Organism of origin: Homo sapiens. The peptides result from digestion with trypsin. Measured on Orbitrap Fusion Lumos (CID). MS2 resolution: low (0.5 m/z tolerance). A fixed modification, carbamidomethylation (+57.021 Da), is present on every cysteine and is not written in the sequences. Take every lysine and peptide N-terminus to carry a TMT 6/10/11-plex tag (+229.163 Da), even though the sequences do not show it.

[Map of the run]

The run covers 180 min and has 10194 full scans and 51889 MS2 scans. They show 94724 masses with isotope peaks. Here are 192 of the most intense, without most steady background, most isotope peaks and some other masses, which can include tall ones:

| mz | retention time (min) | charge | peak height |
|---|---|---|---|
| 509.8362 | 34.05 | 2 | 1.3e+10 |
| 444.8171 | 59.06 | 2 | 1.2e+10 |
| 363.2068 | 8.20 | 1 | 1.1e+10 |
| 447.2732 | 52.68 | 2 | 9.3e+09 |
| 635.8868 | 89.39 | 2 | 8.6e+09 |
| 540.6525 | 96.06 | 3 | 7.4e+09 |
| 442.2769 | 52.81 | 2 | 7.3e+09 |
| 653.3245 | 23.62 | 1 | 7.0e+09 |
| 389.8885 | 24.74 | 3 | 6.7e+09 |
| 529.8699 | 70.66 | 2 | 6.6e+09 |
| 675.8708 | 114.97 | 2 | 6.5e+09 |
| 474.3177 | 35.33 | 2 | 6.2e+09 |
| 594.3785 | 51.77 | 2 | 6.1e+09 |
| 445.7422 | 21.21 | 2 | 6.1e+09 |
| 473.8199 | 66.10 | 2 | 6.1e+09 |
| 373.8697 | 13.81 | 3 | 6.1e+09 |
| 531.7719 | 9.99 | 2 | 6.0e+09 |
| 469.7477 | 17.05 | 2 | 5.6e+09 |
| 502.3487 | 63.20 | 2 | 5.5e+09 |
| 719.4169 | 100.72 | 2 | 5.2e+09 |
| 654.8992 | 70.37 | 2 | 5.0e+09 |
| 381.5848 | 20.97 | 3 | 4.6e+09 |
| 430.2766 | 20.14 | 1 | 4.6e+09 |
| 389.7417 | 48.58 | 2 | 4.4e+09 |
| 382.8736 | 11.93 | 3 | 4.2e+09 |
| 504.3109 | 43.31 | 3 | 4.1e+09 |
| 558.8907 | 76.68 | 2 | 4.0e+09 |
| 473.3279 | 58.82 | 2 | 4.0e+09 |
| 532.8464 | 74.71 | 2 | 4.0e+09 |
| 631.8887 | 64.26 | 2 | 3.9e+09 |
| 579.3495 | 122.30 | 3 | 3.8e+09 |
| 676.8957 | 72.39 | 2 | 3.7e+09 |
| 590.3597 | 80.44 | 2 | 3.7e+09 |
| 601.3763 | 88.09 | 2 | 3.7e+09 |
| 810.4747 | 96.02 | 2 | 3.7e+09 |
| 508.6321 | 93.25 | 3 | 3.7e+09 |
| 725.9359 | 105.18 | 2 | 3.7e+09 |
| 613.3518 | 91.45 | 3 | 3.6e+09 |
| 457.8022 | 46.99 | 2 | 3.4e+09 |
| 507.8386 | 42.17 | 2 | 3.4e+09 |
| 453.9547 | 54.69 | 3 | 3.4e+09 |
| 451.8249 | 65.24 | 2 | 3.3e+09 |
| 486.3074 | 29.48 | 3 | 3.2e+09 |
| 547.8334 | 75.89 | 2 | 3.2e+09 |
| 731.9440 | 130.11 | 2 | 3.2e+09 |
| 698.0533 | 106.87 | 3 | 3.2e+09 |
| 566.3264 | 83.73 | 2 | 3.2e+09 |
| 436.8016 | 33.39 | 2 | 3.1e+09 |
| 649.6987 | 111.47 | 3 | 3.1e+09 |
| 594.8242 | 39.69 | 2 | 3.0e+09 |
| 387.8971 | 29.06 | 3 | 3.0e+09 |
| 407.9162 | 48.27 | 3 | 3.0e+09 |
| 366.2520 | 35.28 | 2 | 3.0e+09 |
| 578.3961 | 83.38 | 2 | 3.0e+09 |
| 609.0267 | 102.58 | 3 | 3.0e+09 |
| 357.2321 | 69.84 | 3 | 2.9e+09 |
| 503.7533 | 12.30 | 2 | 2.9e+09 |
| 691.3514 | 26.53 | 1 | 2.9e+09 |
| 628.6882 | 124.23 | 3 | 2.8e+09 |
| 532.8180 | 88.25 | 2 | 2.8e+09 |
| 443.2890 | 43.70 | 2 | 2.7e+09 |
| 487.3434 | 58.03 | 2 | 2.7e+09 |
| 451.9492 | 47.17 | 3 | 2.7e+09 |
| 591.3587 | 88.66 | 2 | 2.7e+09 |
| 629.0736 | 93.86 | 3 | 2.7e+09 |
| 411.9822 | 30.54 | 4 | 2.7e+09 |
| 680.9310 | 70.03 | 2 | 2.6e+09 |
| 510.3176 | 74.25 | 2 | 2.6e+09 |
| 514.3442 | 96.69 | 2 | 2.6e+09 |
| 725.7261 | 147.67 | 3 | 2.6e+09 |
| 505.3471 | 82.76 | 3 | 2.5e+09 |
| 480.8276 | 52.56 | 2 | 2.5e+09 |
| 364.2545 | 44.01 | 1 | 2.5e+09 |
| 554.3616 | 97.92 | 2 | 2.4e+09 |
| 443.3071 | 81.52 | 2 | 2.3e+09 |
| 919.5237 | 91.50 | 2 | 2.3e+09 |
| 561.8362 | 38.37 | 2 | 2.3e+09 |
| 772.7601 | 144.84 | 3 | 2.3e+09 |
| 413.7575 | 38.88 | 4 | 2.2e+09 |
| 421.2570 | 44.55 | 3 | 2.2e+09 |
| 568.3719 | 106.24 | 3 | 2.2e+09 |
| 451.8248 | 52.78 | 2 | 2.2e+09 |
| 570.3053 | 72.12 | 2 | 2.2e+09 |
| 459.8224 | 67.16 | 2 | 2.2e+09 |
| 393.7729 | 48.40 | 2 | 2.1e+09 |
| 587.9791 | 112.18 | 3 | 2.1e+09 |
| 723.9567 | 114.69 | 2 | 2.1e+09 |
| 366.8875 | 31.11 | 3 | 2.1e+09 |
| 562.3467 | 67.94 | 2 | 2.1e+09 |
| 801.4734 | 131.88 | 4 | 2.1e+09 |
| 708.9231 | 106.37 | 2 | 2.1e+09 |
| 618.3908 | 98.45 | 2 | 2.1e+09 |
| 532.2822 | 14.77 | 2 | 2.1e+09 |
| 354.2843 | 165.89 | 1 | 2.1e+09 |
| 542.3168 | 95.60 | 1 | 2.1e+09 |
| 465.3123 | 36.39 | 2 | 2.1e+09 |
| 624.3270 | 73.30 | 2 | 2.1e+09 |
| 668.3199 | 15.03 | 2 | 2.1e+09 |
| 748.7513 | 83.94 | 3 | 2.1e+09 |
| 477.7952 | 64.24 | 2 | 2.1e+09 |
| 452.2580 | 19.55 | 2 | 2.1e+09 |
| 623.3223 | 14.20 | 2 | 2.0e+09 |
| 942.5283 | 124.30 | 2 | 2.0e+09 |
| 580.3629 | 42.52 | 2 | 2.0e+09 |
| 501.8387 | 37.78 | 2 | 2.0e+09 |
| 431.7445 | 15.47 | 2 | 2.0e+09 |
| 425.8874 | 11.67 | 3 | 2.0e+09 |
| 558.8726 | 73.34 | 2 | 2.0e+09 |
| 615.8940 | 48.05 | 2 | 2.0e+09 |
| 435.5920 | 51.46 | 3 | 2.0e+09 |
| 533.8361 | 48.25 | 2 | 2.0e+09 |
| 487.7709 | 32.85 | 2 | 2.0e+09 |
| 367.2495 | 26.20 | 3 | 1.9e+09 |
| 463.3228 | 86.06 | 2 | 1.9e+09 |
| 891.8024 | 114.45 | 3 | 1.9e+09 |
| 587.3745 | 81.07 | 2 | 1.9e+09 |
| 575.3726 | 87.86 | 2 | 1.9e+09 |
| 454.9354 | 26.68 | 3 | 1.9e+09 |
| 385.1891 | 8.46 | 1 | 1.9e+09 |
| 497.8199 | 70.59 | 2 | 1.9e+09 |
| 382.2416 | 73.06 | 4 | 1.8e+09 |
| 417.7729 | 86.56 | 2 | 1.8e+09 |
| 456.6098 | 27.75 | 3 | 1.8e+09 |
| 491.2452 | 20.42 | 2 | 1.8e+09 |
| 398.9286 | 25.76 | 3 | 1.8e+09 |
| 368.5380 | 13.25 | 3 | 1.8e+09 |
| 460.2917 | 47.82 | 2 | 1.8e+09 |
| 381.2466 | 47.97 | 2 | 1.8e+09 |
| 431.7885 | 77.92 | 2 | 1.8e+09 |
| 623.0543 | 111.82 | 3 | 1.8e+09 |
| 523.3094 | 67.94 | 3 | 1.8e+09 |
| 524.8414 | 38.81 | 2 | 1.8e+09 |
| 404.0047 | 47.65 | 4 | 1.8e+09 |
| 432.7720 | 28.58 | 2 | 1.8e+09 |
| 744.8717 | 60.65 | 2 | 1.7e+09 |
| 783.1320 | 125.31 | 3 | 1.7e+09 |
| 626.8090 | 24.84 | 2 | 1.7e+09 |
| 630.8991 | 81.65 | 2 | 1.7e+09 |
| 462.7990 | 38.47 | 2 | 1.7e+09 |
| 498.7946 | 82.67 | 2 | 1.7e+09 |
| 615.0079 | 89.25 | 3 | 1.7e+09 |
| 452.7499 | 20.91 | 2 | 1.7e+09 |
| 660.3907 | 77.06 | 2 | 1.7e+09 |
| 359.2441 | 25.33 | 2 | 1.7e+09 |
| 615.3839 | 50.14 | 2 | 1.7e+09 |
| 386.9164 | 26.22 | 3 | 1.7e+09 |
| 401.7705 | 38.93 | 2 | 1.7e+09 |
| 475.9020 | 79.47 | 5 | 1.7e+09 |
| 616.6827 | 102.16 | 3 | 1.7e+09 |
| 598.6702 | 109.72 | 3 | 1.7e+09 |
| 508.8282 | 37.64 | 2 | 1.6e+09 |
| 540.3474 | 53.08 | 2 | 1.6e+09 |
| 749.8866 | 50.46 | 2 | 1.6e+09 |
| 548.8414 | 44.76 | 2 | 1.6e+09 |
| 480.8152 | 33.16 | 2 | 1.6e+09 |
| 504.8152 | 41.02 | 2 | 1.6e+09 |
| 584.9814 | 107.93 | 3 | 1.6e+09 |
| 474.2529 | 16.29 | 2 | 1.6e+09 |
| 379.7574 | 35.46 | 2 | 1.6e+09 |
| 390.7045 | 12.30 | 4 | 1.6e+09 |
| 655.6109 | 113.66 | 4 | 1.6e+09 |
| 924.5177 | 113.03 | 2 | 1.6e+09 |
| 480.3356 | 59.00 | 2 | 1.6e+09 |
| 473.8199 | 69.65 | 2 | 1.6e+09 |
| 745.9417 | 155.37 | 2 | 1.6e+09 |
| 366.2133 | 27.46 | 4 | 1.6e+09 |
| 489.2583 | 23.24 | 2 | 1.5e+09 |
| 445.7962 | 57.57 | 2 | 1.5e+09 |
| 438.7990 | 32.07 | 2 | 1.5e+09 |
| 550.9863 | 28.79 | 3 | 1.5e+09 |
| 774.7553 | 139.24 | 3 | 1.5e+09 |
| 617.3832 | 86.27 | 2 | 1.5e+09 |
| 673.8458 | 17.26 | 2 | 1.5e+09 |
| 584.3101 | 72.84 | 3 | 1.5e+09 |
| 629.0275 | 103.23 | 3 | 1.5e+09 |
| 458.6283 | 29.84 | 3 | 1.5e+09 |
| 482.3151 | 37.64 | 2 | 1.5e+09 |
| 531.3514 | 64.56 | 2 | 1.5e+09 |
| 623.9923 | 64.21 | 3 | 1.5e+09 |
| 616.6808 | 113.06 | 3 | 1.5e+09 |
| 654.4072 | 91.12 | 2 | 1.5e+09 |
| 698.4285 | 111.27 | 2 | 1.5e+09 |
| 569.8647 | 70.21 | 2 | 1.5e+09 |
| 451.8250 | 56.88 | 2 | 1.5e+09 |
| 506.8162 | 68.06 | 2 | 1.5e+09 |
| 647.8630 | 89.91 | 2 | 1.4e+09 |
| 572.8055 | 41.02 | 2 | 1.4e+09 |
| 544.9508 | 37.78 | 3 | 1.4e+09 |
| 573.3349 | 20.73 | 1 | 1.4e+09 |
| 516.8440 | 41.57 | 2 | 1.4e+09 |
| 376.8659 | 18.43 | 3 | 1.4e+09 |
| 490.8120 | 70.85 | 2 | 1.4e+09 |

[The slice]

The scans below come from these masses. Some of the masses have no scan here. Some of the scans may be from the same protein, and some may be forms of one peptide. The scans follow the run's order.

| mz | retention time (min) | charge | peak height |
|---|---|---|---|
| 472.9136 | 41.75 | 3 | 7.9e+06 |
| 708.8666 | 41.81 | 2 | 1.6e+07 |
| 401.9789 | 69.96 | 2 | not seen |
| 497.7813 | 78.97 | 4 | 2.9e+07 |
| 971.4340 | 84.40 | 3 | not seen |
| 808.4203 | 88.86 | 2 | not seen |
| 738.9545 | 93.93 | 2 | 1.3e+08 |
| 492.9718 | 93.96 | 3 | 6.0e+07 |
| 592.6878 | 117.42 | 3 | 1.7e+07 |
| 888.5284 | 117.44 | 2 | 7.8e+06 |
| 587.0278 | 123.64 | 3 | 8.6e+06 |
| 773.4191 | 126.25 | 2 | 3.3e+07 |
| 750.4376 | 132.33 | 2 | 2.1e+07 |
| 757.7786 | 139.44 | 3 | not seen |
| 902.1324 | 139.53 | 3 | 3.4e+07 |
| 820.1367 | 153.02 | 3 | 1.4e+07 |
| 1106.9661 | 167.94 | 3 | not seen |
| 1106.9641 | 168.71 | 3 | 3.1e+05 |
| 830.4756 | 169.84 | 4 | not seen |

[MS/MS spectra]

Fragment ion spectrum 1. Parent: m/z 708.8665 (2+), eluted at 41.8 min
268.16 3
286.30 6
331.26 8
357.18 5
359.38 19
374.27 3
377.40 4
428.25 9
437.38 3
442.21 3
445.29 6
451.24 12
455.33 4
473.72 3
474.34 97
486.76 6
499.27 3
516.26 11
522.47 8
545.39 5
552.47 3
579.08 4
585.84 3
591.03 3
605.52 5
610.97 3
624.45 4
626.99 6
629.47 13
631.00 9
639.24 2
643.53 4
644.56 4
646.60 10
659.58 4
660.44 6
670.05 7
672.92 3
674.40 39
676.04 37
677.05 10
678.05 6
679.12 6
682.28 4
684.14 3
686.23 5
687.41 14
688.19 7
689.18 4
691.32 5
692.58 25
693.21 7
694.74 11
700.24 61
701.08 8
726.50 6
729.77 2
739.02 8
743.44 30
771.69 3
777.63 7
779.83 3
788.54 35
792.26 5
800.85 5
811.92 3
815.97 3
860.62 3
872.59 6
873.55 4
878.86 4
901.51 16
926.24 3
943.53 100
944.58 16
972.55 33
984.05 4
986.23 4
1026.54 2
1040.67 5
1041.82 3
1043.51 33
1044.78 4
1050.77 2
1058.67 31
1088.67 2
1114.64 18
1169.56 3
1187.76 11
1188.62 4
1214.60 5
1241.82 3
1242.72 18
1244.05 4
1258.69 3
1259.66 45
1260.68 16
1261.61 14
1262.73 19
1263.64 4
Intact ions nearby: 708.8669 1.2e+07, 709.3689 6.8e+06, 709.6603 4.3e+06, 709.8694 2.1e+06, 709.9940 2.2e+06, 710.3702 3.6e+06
Putative peptide: EDAENLAAAQR (confidence 0.99)
Annotation: {"286.30": "y2-NH3", "331.26": "a1", "359.38": "b1", "374.27": "y3", "445.29": "y4", "474.34": "b2", "516.26": "y5", "545.39": "b3", "629.47": "y6", "674.40": "b4", "700.24": "parent-H2O++", "726.50": "y7-NH3", "743.44": "y7", "788.54": "b5", "872.59": "y8", "901.51": "b6", "943.53": "y9", "944.58": "y9 isotope", "972.55": "b7", "1026.54": "b8-NH3", "1040.67": "y10-H2O", "1041.82": "y10-H2O isotope", "1043.51": "b8", "1058.67": "y10", "1114.64": "b9", "1242.72": "b10"}

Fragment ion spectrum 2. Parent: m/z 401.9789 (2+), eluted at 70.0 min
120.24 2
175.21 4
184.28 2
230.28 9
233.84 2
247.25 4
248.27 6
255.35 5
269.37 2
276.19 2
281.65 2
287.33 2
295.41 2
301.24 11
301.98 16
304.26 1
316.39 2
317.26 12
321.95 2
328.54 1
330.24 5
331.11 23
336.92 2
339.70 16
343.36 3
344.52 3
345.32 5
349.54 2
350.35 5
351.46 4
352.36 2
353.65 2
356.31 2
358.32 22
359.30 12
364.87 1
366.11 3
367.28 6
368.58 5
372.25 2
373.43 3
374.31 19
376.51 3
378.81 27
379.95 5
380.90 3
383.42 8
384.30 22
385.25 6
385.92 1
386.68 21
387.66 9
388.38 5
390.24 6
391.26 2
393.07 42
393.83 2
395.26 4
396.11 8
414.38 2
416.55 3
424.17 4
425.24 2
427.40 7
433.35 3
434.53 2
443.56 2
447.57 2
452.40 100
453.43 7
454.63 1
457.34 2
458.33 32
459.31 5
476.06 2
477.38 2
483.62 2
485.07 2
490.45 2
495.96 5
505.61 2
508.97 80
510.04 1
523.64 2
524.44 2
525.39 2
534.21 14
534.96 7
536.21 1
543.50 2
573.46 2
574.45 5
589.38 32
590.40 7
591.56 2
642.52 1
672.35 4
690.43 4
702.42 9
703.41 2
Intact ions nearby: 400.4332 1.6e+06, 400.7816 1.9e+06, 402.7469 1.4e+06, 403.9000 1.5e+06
Putative peptide: unknown

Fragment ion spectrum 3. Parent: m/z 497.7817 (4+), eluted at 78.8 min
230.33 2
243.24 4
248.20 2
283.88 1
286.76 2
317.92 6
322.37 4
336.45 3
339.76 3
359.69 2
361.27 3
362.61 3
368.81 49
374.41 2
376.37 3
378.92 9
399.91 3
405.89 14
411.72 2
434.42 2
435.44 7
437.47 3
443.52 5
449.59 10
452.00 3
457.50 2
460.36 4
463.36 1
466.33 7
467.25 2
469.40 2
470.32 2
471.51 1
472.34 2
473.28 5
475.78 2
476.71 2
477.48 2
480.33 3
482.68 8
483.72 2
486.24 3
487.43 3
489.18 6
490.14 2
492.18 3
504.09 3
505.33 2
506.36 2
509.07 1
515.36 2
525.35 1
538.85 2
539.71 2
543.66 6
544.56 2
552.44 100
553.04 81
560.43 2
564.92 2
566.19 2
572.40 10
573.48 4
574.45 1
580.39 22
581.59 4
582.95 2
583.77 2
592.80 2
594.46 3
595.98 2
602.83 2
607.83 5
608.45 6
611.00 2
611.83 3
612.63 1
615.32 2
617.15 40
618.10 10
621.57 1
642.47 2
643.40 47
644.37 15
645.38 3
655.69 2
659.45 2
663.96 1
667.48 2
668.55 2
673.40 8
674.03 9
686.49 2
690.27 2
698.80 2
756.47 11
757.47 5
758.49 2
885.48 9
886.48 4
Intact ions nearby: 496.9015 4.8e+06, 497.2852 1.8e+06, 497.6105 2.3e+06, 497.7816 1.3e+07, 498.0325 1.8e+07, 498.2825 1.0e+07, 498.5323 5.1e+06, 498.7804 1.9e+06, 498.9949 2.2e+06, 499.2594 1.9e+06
Putative peptide: MPGGALEPHAGLRPLSR (confidence 0.99)
Annotation: {"361.27": "b1", "368.81": "y10+++", "378.92": "b6++", "435.44": "y8++", "449.59": "y12+++", "552.44": "y10++", "572.40": "b4", "573.48": "b4 isotope", "617.15": "y11++", "643.40": "b5", "644.37": "b5 isotope", "756.47": "b6", "757.47": "b6 isotope", "885.48": "b7", "886.48": "b7 isotope"}

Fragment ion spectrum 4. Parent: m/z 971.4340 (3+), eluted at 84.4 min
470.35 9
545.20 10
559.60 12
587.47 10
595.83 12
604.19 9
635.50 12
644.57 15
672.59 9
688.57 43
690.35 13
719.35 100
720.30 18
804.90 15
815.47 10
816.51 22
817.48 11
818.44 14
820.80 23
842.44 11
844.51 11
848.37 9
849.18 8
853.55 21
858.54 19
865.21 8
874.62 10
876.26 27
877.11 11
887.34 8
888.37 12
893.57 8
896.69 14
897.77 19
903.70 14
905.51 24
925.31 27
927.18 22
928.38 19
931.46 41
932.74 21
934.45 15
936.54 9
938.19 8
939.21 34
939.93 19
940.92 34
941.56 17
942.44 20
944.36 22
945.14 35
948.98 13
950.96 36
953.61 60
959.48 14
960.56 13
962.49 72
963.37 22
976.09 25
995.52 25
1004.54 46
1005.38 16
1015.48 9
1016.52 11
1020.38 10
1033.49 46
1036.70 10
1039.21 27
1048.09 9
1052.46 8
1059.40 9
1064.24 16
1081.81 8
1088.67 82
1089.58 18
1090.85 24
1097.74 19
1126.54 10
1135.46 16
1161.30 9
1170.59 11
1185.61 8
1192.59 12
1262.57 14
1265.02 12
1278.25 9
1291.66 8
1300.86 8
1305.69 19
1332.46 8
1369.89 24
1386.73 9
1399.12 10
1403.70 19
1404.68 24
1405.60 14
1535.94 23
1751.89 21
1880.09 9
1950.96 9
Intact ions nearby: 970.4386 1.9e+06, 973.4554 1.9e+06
Putative peptide: DTLEGAGDTSEVMDTQAGSVDEENGR (confidence 0.99)
Annotation: {"604.19": "y5", "688.57": "b4", "719.35": "y6", "720.30": "y6 isotope", "816.51": "b6", "817.48": "b6 isotope", "818.44": "y7", "905.51": "y8", "931.46": "b16-H2O++", "940.92": "b16++", "962.49": "y9", "963.37": "y9 isotope", "976.09": "b17++", "995.52": "b18-H2O++", "1004.54": "b18++", "1015.48": "y10-H2O", "1016.52": "y10-NH3", "1033.49": "y10", "1039.21": "b19-H2O++", "1048.09": "b19++", "1088.67": "b20-H2O++", "1097.74": "b20++", "1262.57": "y12", "1305.69": "b11", "1369.89": "b25++", "1386.73": "b12-H2O", "1404.68": "b12", "1405.60": "b12 isotope", "1751.89": "b15", "1950.96": "b17"}

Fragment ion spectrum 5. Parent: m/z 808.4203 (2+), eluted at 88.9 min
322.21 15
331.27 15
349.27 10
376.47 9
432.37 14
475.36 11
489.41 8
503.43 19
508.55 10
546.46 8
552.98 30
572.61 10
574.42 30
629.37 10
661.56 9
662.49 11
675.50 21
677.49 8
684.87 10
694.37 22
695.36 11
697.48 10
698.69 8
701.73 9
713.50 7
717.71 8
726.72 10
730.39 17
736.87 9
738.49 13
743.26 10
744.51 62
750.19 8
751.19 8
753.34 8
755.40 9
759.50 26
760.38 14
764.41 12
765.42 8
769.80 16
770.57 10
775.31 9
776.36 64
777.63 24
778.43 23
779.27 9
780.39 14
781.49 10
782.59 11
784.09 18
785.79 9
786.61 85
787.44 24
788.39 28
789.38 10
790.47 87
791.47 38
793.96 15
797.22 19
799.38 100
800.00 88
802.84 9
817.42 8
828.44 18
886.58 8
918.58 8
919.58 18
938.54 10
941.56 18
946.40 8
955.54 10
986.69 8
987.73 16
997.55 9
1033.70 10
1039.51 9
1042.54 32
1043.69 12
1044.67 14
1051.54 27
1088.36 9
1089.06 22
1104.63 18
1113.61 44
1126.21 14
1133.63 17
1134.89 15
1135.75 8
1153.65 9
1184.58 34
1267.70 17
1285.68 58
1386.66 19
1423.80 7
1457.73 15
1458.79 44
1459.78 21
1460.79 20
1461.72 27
Putative peptide: TTAATLMNAYSSR (confidence 0.99)
Annotation: {"331.27": "b1", "349.27": "y3", "432.37": "b2", "475.36": "a3", "503.43": "b3", "546.46": "a4", "574.42": "b4", "675.50": "b5", "697.48": "y6", "799.38": "parent-H2O++", "828.44": "y7", "919.58": "b7", "941.56": "y8", "1033.70": "b8", "1042.54": "y9", "1043.69": "y9 isotope", "1104.63": "b9", "1113.61": "y10", "1184.58": "y11", "1267.70": "b10", "1285.68": "y12", "1423.80": "b12-H2O"}

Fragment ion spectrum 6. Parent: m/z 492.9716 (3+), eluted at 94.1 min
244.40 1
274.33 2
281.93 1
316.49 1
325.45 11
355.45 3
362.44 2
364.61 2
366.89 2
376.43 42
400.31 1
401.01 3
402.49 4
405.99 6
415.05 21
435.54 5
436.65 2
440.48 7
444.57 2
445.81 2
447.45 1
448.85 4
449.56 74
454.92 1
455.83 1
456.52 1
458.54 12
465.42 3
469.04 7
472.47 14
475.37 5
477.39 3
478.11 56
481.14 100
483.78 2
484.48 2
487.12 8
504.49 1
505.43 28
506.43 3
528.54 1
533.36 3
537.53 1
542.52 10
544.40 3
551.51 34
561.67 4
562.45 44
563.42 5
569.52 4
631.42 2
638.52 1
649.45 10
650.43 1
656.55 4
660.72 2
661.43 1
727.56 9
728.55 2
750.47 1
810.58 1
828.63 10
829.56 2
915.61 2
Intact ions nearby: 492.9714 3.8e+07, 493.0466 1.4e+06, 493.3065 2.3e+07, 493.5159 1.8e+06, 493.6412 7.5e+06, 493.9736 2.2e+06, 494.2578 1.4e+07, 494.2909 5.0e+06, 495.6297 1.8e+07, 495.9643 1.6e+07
Putative peptide: LLLSATSGEK (confidence 0.99)
Annotation: {"325.45": "y4++", "355.45": "b5-H2O++", "376.43": "y1", "405.99": "b6-H2O++", "415.05": "b6++", "449.56": "b7-H2O++", "458.54": "b7++", "478.11": "b8-H2O++", "505.43": "y2", "506.43": "y2 isotope", "542.52": "b9-H2O++", "544.40": "y3-H2O", "551.51": "b9++ or b3-H2O", "562.45": "y3", "563.42": "y3 isotope", "569.52": "b3", "631.42": "y4-H2O", "649.45": "y4", "650.43": "y4 isotope", "656.55": "b4", "727.56": "b5", "728.55": "b5 isotope", "828.63": "b6", "829.56": "b6 isotope", "915.61": "b7"}

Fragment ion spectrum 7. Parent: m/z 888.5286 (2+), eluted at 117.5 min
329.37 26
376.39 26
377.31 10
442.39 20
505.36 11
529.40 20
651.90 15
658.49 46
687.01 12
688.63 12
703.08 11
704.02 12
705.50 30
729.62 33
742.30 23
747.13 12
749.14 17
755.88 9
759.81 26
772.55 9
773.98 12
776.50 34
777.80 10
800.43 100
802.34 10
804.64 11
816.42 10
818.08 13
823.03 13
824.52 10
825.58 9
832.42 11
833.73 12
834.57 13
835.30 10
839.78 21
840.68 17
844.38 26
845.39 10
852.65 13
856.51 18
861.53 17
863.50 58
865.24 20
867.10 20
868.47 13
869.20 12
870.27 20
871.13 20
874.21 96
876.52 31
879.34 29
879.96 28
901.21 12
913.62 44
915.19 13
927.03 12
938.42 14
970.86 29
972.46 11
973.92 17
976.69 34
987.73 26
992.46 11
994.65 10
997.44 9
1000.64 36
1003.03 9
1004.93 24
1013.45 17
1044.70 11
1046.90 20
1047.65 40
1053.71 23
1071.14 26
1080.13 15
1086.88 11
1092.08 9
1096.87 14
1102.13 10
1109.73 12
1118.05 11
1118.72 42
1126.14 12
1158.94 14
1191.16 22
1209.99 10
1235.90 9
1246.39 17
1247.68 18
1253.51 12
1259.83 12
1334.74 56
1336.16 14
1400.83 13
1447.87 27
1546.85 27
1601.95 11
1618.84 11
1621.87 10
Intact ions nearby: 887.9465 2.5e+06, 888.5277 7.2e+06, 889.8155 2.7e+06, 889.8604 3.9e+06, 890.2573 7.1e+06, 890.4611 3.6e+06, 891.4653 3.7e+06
Putative peptide: VLSEAAISASLEK (confidence 0.99)
Annotation: {"329.37": "b1", "376.39": "y1", "442.39": "b2", "505.36": "y2", "529.40": "b3", "658.49": "b4", "705.50": "y4", "729.62": "b5", "776.50": "y5", "800.43": "b6", "863.50": "y6", "913.62": "b7", "976.69": "y7", "1000.64": "b8", "1047.65": "y8", "1053.71": "b9-H2O", "1118.72": "y9", "1247.68": "y10", "1334.74": "y11", "1400.83": "b12", "1447.87": "y12"}

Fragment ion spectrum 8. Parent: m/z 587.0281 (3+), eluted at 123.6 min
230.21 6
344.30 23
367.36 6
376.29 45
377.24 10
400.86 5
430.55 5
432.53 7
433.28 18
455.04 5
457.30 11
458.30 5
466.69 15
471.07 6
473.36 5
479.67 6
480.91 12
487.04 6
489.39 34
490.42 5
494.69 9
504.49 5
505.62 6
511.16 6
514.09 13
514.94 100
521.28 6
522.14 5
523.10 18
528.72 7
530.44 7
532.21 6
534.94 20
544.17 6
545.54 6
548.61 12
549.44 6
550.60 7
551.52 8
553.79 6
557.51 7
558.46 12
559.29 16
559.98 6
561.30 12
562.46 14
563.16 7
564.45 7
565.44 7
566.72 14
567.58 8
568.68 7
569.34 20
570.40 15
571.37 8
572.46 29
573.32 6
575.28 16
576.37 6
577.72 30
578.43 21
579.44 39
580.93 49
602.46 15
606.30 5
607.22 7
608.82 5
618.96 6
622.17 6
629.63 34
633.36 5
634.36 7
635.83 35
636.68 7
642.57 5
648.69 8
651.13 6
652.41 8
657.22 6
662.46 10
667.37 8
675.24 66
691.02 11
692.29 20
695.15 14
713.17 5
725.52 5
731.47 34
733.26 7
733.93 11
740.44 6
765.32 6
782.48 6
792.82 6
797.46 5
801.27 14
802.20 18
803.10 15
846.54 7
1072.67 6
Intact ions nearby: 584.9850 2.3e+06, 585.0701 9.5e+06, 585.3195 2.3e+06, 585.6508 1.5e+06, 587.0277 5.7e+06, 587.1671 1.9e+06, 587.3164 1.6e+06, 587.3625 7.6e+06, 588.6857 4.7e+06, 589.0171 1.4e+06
Putative peptide: VRSDLLDELIK (confidence 0.99)
Annotation: {"344.30": "b4++", "376.29": "y1", "377.24": "y1 isotope", "400.86": "b5++", "457.30": "b6++ or a2", "489.39": "y2", "490.42": "y2 isotope", "514.94": "b7++", "572.46": "b3", "573.32": "b3 isotope", "579.44": "b8++", "580.93": "parent-H2O+++", "602.46": "y3", "635.83": "b9++", "692.29": "b10++", "731.47": "y4", "782.48": "b5-H2O", "846.54": "y5", "1072.67": "y7"}

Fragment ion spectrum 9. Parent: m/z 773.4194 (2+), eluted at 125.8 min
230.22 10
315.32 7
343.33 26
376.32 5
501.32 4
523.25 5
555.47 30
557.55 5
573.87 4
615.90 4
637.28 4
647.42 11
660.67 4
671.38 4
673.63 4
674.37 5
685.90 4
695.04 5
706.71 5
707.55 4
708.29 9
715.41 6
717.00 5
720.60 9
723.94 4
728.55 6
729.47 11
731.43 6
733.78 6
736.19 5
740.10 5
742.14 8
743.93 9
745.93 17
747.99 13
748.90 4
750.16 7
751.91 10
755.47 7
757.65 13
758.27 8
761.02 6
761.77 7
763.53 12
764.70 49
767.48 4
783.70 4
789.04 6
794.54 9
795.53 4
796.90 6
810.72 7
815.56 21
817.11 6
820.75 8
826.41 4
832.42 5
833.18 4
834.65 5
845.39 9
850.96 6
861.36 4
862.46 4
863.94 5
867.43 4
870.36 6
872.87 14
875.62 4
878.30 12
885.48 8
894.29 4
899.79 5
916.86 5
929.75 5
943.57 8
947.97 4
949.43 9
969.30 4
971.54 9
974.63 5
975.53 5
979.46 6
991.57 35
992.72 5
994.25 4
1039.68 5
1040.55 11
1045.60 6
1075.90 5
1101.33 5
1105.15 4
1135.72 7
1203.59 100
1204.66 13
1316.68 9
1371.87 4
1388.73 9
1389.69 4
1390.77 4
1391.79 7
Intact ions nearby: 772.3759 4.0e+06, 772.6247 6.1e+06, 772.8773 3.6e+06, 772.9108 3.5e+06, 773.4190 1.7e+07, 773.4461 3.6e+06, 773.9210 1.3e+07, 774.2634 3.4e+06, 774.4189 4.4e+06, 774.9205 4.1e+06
Putative peptide: LPDMEMVINVR (confidence 0.95)
Annotation: {"315.32": "a1", "343.33": "b1", "501.32": "y4", "555.47": "b3", "731.43": "y6", "764.70": "parent-H2O++", "815.56": "b5", "974.63": "y8-NH3", "991.57": "y8", "992.72": "y8 isotope", "1045.60": "b7", "1203.59": "y10", "1204.66": "y10 isotope", "1371.87": "b10"}

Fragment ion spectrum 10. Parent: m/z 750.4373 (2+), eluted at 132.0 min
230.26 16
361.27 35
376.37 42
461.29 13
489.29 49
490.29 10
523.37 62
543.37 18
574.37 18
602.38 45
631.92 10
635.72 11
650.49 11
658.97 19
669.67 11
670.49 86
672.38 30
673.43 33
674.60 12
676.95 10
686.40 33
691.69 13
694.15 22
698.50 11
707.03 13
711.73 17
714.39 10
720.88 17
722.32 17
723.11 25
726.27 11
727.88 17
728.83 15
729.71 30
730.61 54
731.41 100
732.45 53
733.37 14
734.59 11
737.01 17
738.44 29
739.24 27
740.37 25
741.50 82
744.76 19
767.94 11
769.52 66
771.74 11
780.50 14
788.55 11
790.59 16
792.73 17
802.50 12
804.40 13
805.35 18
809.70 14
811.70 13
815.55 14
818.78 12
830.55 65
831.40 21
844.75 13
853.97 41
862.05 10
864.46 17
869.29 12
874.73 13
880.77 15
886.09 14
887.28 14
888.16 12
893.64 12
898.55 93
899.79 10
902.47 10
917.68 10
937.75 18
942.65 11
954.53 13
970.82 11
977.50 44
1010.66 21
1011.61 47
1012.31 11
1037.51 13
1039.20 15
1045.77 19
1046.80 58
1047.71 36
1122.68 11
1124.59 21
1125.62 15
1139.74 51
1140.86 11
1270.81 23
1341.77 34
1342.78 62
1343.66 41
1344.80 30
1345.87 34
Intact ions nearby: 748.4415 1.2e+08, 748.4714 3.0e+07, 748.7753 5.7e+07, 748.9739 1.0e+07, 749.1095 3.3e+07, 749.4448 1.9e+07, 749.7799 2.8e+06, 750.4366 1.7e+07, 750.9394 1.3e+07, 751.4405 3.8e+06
Putative peptide: MQIEVFFK (confidence 0.99)
Annotation: {"361.27": "b1", "376.37": "y1", "461.29": "a2", "489.29": "b2", "490.29": "b2 isotope", "523.37": "y2", "574.37": "a3", "602.38": "b3", "670.49": "y3", "714.39": "b4-NH3", "731.41": "b4", "732.45": "b4 isotope", "741.50": "parent-H2O++", "769.52": "y4", "802.50": "a5", "830.55": "b5", "831.40": "b5 isotope", "898.55": "y5", "977.50": "b6", "1011.61": "y6", "1122.68": "y7-NH3", "1124.59": "b7", "1125.62": "b7 isotope", "1139.74": "y7", "1140.86": "y7 isotope"}

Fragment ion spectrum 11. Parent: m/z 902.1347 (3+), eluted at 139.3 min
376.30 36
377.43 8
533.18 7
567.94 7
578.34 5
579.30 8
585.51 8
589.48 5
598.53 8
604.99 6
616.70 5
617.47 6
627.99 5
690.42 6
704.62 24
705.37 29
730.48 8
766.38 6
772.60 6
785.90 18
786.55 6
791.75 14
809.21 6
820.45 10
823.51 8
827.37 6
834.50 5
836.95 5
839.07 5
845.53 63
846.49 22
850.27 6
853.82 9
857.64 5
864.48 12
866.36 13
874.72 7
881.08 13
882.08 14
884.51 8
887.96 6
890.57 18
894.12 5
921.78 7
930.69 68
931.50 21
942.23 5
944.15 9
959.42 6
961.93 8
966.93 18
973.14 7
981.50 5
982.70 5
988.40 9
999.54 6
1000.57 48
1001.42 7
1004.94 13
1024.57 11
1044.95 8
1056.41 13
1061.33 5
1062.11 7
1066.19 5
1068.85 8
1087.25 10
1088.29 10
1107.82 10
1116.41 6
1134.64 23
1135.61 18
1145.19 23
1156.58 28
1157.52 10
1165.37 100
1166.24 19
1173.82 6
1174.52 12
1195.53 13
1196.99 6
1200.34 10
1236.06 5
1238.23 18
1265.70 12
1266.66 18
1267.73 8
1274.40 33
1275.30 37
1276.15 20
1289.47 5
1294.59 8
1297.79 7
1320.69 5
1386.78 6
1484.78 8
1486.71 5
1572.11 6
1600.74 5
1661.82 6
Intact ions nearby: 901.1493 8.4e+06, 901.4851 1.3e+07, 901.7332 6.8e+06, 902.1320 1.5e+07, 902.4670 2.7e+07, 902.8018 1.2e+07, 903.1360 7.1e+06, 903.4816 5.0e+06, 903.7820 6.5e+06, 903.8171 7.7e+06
Putative peptide: no reliable match

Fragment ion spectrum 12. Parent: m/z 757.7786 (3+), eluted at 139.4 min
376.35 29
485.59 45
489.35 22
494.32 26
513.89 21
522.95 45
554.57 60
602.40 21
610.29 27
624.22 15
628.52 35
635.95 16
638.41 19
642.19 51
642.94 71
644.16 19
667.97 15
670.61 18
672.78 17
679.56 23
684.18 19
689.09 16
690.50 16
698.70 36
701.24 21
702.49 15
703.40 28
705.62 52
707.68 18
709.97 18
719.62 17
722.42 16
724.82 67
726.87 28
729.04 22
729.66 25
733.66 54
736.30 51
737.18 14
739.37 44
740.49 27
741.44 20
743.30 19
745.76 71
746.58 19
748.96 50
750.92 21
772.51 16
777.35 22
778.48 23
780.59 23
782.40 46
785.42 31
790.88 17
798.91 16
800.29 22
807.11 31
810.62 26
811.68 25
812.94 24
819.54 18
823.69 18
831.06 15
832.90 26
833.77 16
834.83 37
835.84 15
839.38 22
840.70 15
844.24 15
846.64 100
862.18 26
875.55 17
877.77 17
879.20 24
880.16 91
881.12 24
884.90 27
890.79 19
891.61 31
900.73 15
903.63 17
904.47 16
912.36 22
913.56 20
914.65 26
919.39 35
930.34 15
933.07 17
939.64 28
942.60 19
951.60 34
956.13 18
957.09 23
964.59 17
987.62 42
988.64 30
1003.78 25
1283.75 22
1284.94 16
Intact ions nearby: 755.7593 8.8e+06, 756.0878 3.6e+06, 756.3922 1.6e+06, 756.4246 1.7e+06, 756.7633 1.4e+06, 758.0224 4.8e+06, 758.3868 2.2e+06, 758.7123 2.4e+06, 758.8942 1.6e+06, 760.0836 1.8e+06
Putative peptide: MQIPTLLQEPLSNSLK as its M+1 isotope (confidence 0.99)
Annotation: {"376.35": "y1", "489.35": "y2 or b2", "602.40": "b3", "642.19": "b9++", "679.56": "y10++", "690.50": "y4", "736.30": "y11++", "777.35": "y5", "790.88": "b12++", "834.83": "y13++", "891.61": "y14++ or b14++", "987.62": "y7", "988.64": "y7 isotope", "1283.75": "b9", "1284.94": "b9 isotope"}

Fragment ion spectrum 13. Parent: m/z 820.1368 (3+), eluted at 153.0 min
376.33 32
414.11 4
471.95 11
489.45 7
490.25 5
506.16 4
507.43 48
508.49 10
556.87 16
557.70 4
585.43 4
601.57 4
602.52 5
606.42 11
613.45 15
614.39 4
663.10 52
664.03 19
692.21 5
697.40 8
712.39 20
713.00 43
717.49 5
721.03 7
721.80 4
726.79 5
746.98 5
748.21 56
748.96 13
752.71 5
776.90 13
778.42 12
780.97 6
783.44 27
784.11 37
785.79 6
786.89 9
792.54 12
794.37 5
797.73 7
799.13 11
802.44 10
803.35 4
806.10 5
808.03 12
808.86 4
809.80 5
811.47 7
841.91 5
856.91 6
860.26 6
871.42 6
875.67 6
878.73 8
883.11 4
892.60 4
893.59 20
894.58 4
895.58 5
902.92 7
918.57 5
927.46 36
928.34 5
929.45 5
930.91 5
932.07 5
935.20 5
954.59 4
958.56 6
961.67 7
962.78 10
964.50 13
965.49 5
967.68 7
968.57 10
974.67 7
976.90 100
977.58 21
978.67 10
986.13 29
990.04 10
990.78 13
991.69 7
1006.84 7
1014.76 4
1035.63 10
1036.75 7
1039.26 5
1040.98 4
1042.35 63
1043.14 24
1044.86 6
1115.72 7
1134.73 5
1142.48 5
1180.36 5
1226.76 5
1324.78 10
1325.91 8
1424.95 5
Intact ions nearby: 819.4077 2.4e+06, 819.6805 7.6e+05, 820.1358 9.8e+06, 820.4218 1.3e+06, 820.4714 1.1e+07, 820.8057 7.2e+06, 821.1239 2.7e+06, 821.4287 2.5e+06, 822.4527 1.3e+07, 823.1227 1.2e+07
Putative peptide: GAQVTDIVVLVVAADDGVMK (confidence 0.99)
Annotation: {"376.33": "y1", "507.43": "y2", "508.49": "y2 isotope", "556.87": "b9++", "585.43": "b4", "606.42": "y3", "613.45": "b10++", "663.10": "b11++", "712.39": "b12++", "748.21": "b13++", "778.42": "y5", "783.44": "b6-H2O or b14++", "893.59": "y6", "894.58": "y6 isotope", "927.46": "b17++", "964.50": "y7", "965.49": "y7 isotope", "976.90": "b18++", "1035.63": "y8", "1036.75": "y8 isotope", "1042.35": "b19++", "1134.73": "y9", "1324.78": "b11", "1325.91": "b11 isotope"}

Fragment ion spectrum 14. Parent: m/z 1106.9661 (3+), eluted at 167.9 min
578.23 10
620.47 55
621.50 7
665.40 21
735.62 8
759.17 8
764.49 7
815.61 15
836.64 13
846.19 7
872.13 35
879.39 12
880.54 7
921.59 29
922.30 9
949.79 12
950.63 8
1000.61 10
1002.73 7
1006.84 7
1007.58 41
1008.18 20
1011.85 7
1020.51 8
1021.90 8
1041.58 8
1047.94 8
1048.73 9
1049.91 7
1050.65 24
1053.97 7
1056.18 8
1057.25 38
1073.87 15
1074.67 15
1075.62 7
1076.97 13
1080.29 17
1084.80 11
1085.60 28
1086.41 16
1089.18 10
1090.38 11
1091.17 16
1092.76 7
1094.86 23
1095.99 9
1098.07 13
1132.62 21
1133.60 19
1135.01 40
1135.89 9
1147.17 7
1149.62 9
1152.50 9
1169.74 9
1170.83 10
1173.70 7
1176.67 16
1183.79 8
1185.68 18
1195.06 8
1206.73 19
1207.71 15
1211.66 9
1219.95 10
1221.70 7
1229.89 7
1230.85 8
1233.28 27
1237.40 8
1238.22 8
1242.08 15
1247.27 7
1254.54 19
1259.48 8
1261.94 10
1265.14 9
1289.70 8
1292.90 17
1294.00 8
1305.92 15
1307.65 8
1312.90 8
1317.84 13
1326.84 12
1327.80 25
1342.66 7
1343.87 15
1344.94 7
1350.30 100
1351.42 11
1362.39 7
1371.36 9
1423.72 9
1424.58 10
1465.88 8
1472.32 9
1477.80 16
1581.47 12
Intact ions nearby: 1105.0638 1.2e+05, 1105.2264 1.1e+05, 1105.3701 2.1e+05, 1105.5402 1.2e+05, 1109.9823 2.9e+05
Putative peptide: CIIVEEGKEILVGDVGVTITDPFK (confidence 0.99)
Annotation: {"620.47": "y3", "621.50": "y3 isotope", "735.62": "y4", "759.17": "b9++", "815.61": "b10++", "836.64": "y5 or y14-H2O++", "872.13": "b11++", "921.59": "b12++", "1007.58": "b14++", "1050.65": "y7", "1057.25": "b15++", "1085.60": "b16++", "1135.01": "b17++", "1149.62": "y8", "1173.70": "y18++", "1185.68": "b18++", "1206.73": "y9", "1207.71": "y9 isotope", "1292.90": "b20++", "1305.92": "y10", "1350.30": "b21++", "1472.32": "b23++", "1477.80": "y12"}

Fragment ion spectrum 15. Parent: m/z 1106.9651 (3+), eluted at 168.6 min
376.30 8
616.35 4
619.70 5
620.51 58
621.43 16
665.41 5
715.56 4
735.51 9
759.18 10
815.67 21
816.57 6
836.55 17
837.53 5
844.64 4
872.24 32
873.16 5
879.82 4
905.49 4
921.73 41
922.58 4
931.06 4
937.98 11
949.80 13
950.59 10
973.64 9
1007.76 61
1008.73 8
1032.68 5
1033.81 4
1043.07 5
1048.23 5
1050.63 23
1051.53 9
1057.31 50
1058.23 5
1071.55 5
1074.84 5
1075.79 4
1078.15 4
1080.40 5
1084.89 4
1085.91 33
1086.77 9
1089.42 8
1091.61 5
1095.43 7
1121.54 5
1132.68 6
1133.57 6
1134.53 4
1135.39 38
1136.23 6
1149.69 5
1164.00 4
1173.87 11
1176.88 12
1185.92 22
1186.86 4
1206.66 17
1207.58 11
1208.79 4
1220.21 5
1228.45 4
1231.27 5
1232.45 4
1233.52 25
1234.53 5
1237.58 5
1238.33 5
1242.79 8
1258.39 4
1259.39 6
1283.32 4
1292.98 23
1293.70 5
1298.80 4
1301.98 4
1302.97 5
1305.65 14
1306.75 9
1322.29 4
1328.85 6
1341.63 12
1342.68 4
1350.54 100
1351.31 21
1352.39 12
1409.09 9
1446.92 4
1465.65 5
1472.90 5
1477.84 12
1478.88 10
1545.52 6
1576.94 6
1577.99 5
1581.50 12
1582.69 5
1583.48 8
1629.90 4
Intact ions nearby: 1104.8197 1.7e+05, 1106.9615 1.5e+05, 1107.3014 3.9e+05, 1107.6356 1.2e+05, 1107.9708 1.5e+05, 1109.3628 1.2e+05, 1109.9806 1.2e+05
Same precursor as scan 14. Recurring here: that scan's y3, y4, y7, y8, y9, y10, y12 and y18++.
Putative peptide: CIIVEEGKEILVGDVGVTITDPFK (confidence 0.99)
Annotation: {"376.30": "y1", "616.35": "b3", "620.51": "y3", "621.43": "y3 isotope", "715.56": "b4", "735.51": "y4", "759.18": "b9++", "815.67": "b10++", "836.55": "y5", "837.53": "y5 isotope", "844.64": "b5", "872.24": "b11++", "921.73": "b12++", "949.80": "y6 or b13++", "973.64": "b6", "1007.76": "b14++", "1032.68": "y7-H2O", "1033.81": "y7-H2O isotope", "1050.63": "y7", "1051.53": "y7 isotope", "1057.31": "b15++", "1085.91": "b16++", "1132.68": "y8-NH3", "1135.39": "b17++", "1149.69": "y8", "1173.87": "y18++", "1176.88": "b18-H2O++", "1185.92": "b18++", "1206.66": "y9", "1207.58": "y9 isotope", "1233.52": "b19-H2O++", "1238.33": "y19++", "1292.98": "b20++", "1302.97": "y20++", "1305.65": "y10", "1306.75": "y10 isotope", "1341.63": "b21-H2O++ or b21-NH3++", "1350.54": "b21++", "1409.09": "y22++", "1477.84": "y12", "1478.88": "y12 isotope", "1576.94": "y13", "1577.99": "y13 isotope", "1629.90": "b10"}

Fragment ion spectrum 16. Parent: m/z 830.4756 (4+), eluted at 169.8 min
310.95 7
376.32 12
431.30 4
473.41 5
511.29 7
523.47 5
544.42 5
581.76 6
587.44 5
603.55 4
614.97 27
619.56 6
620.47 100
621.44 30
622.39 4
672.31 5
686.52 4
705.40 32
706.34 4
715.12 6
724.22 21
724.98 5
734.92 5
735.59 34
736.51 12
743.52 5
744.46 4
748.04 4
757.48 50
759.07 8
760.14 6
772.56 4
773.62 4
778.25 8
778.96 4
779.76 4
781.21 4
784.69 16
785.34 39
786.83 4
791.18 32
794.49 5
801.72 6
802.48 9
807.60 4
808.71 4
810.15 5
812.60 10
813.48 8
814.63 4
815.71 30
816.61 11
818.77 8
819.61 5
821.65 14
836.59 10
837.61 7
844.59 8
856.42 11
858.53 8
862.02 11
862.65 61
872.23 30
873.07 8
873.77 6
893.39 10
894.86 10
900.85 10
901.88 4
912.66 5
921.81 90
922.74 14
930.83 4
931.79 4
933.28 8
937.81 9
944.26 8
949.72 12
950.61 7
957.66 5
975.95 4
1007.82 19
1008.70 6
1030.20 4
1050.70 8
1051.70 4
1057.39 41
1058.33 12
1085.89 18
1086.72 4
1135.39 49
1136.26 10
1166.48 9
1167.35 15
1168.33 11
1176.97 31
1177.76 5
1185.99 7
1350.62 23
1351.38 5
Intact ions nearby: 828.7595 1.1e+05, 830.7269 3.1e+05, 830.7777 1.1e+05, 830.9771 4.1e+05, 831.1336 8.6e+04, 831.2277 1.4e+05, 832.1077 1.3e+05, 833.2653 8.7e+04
Same neutral mass as scan 15, at another charge. Shared peaks include that scan's b17++, b18++, b21++, y1, y3, y4, y5 and y7.
Putative peptide: CIIVEEGKEILVGDVGVTITDPFK (confidence 0.99)
Annotation: {"376.32": "y1", "523.47": "y2", "620.47": "y3", "621.44": "y3 isotope", "735.59": "y4", "736.51": "y4 isotope", "815.71": "b10++", "836.59": "y5", "837.61": "y5 isotope", "844.59": "b5", "872.23": "b11++", "921.81": "b12++", "949.72": "y6", "950.61": "y6 isotope", "1007.82": "b14++", "1050.70": "y7", "1051.70": "y7 isotope", "1057.39": "b15++", "1085.89": "b16++", "1135.39": "b17++", "1176.97": "b18-H2O++", "1185.99": "b18++", "1350.62": "b21++"}

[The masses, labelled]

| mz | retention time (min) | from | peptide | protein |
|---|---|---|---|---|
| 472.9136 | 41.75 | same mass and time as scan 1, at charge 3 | EDAENLAAAQR | ARFGEF1 |
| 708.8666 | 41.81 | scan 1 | EDAENLAAAQR | ARFGEF1 |
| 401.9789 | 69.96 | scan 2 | no label | - |
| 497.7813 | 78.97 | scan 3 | MPGGALEPHAGLRPLSR | FAM83H |
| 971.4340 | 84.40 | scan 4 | DTLEGAGDTSEVMDTQAGSVDEENGR | ASH2L |
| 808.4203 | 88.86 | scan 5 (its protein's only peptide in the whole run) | TTAATLMNAYSSR | KIF11 (rests on one peptide) |
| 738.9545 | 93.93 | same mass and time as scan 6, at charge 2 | LLLSATSGEK | RBM28 |
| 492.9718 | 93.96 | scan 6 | LLLSATSGEK | RBM28 |
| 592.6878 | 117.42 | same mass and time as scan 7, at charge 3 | VLSEAAISASLEK | ACSL3 |
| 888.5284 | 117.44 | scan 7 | VLSEAAISASLEK | ACSL3 |
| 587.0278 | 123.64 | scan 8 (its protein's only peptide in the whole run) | VRSDLLDELIK | ZBTB33 (rests on one peptide) |
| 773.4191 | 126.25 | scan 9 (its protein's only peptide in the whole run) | LPDMEMVINVR | POGLUT1 (rests on one peptide) |
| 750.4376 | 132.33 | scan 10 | MQIEVFFK | ARFGEF1 (or a close relative) |
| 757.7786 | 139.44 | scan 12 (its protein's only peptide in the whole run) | MQIPTLLQEPLSNSLK as its M+1 isotope | ZBTB33 (rests on one peptide) |
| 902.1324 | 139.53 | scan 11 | no label | - |
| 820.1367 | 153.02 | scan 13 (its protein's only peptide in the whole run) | GAQVTDIVVLVVAADDGVMK | MTIF2 (rests on one peptide) |
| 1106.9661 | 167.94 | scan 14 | CIIVEEGKEILVGDVGVTITDPFK | DSTN |
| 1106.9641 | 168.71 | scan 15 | CIIVEEGKEILVGDVGVTITDPFK | DSTN |
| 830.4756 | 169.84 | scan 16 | CIIVEEGKEILVGDVGVTITDPFK | DSTN |

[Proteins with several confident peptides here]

- Scans 1 and 10: 2 peptides of Brefeldin A-inhibited guanine nucleotide-exchange protein 1 (ARFGEF1, Q9Y6D6). These scans cover residues 521-528 and 1644-1654 of its 1849 residues. 1 of the peptides could also come from a close relative.
- Scans 8 and 12: 2 peptides of Transcriptional regulator Kaiso (ZBTB33, Q86T24). These scans cover residues 93-103 and 375-390 of its 672 residues.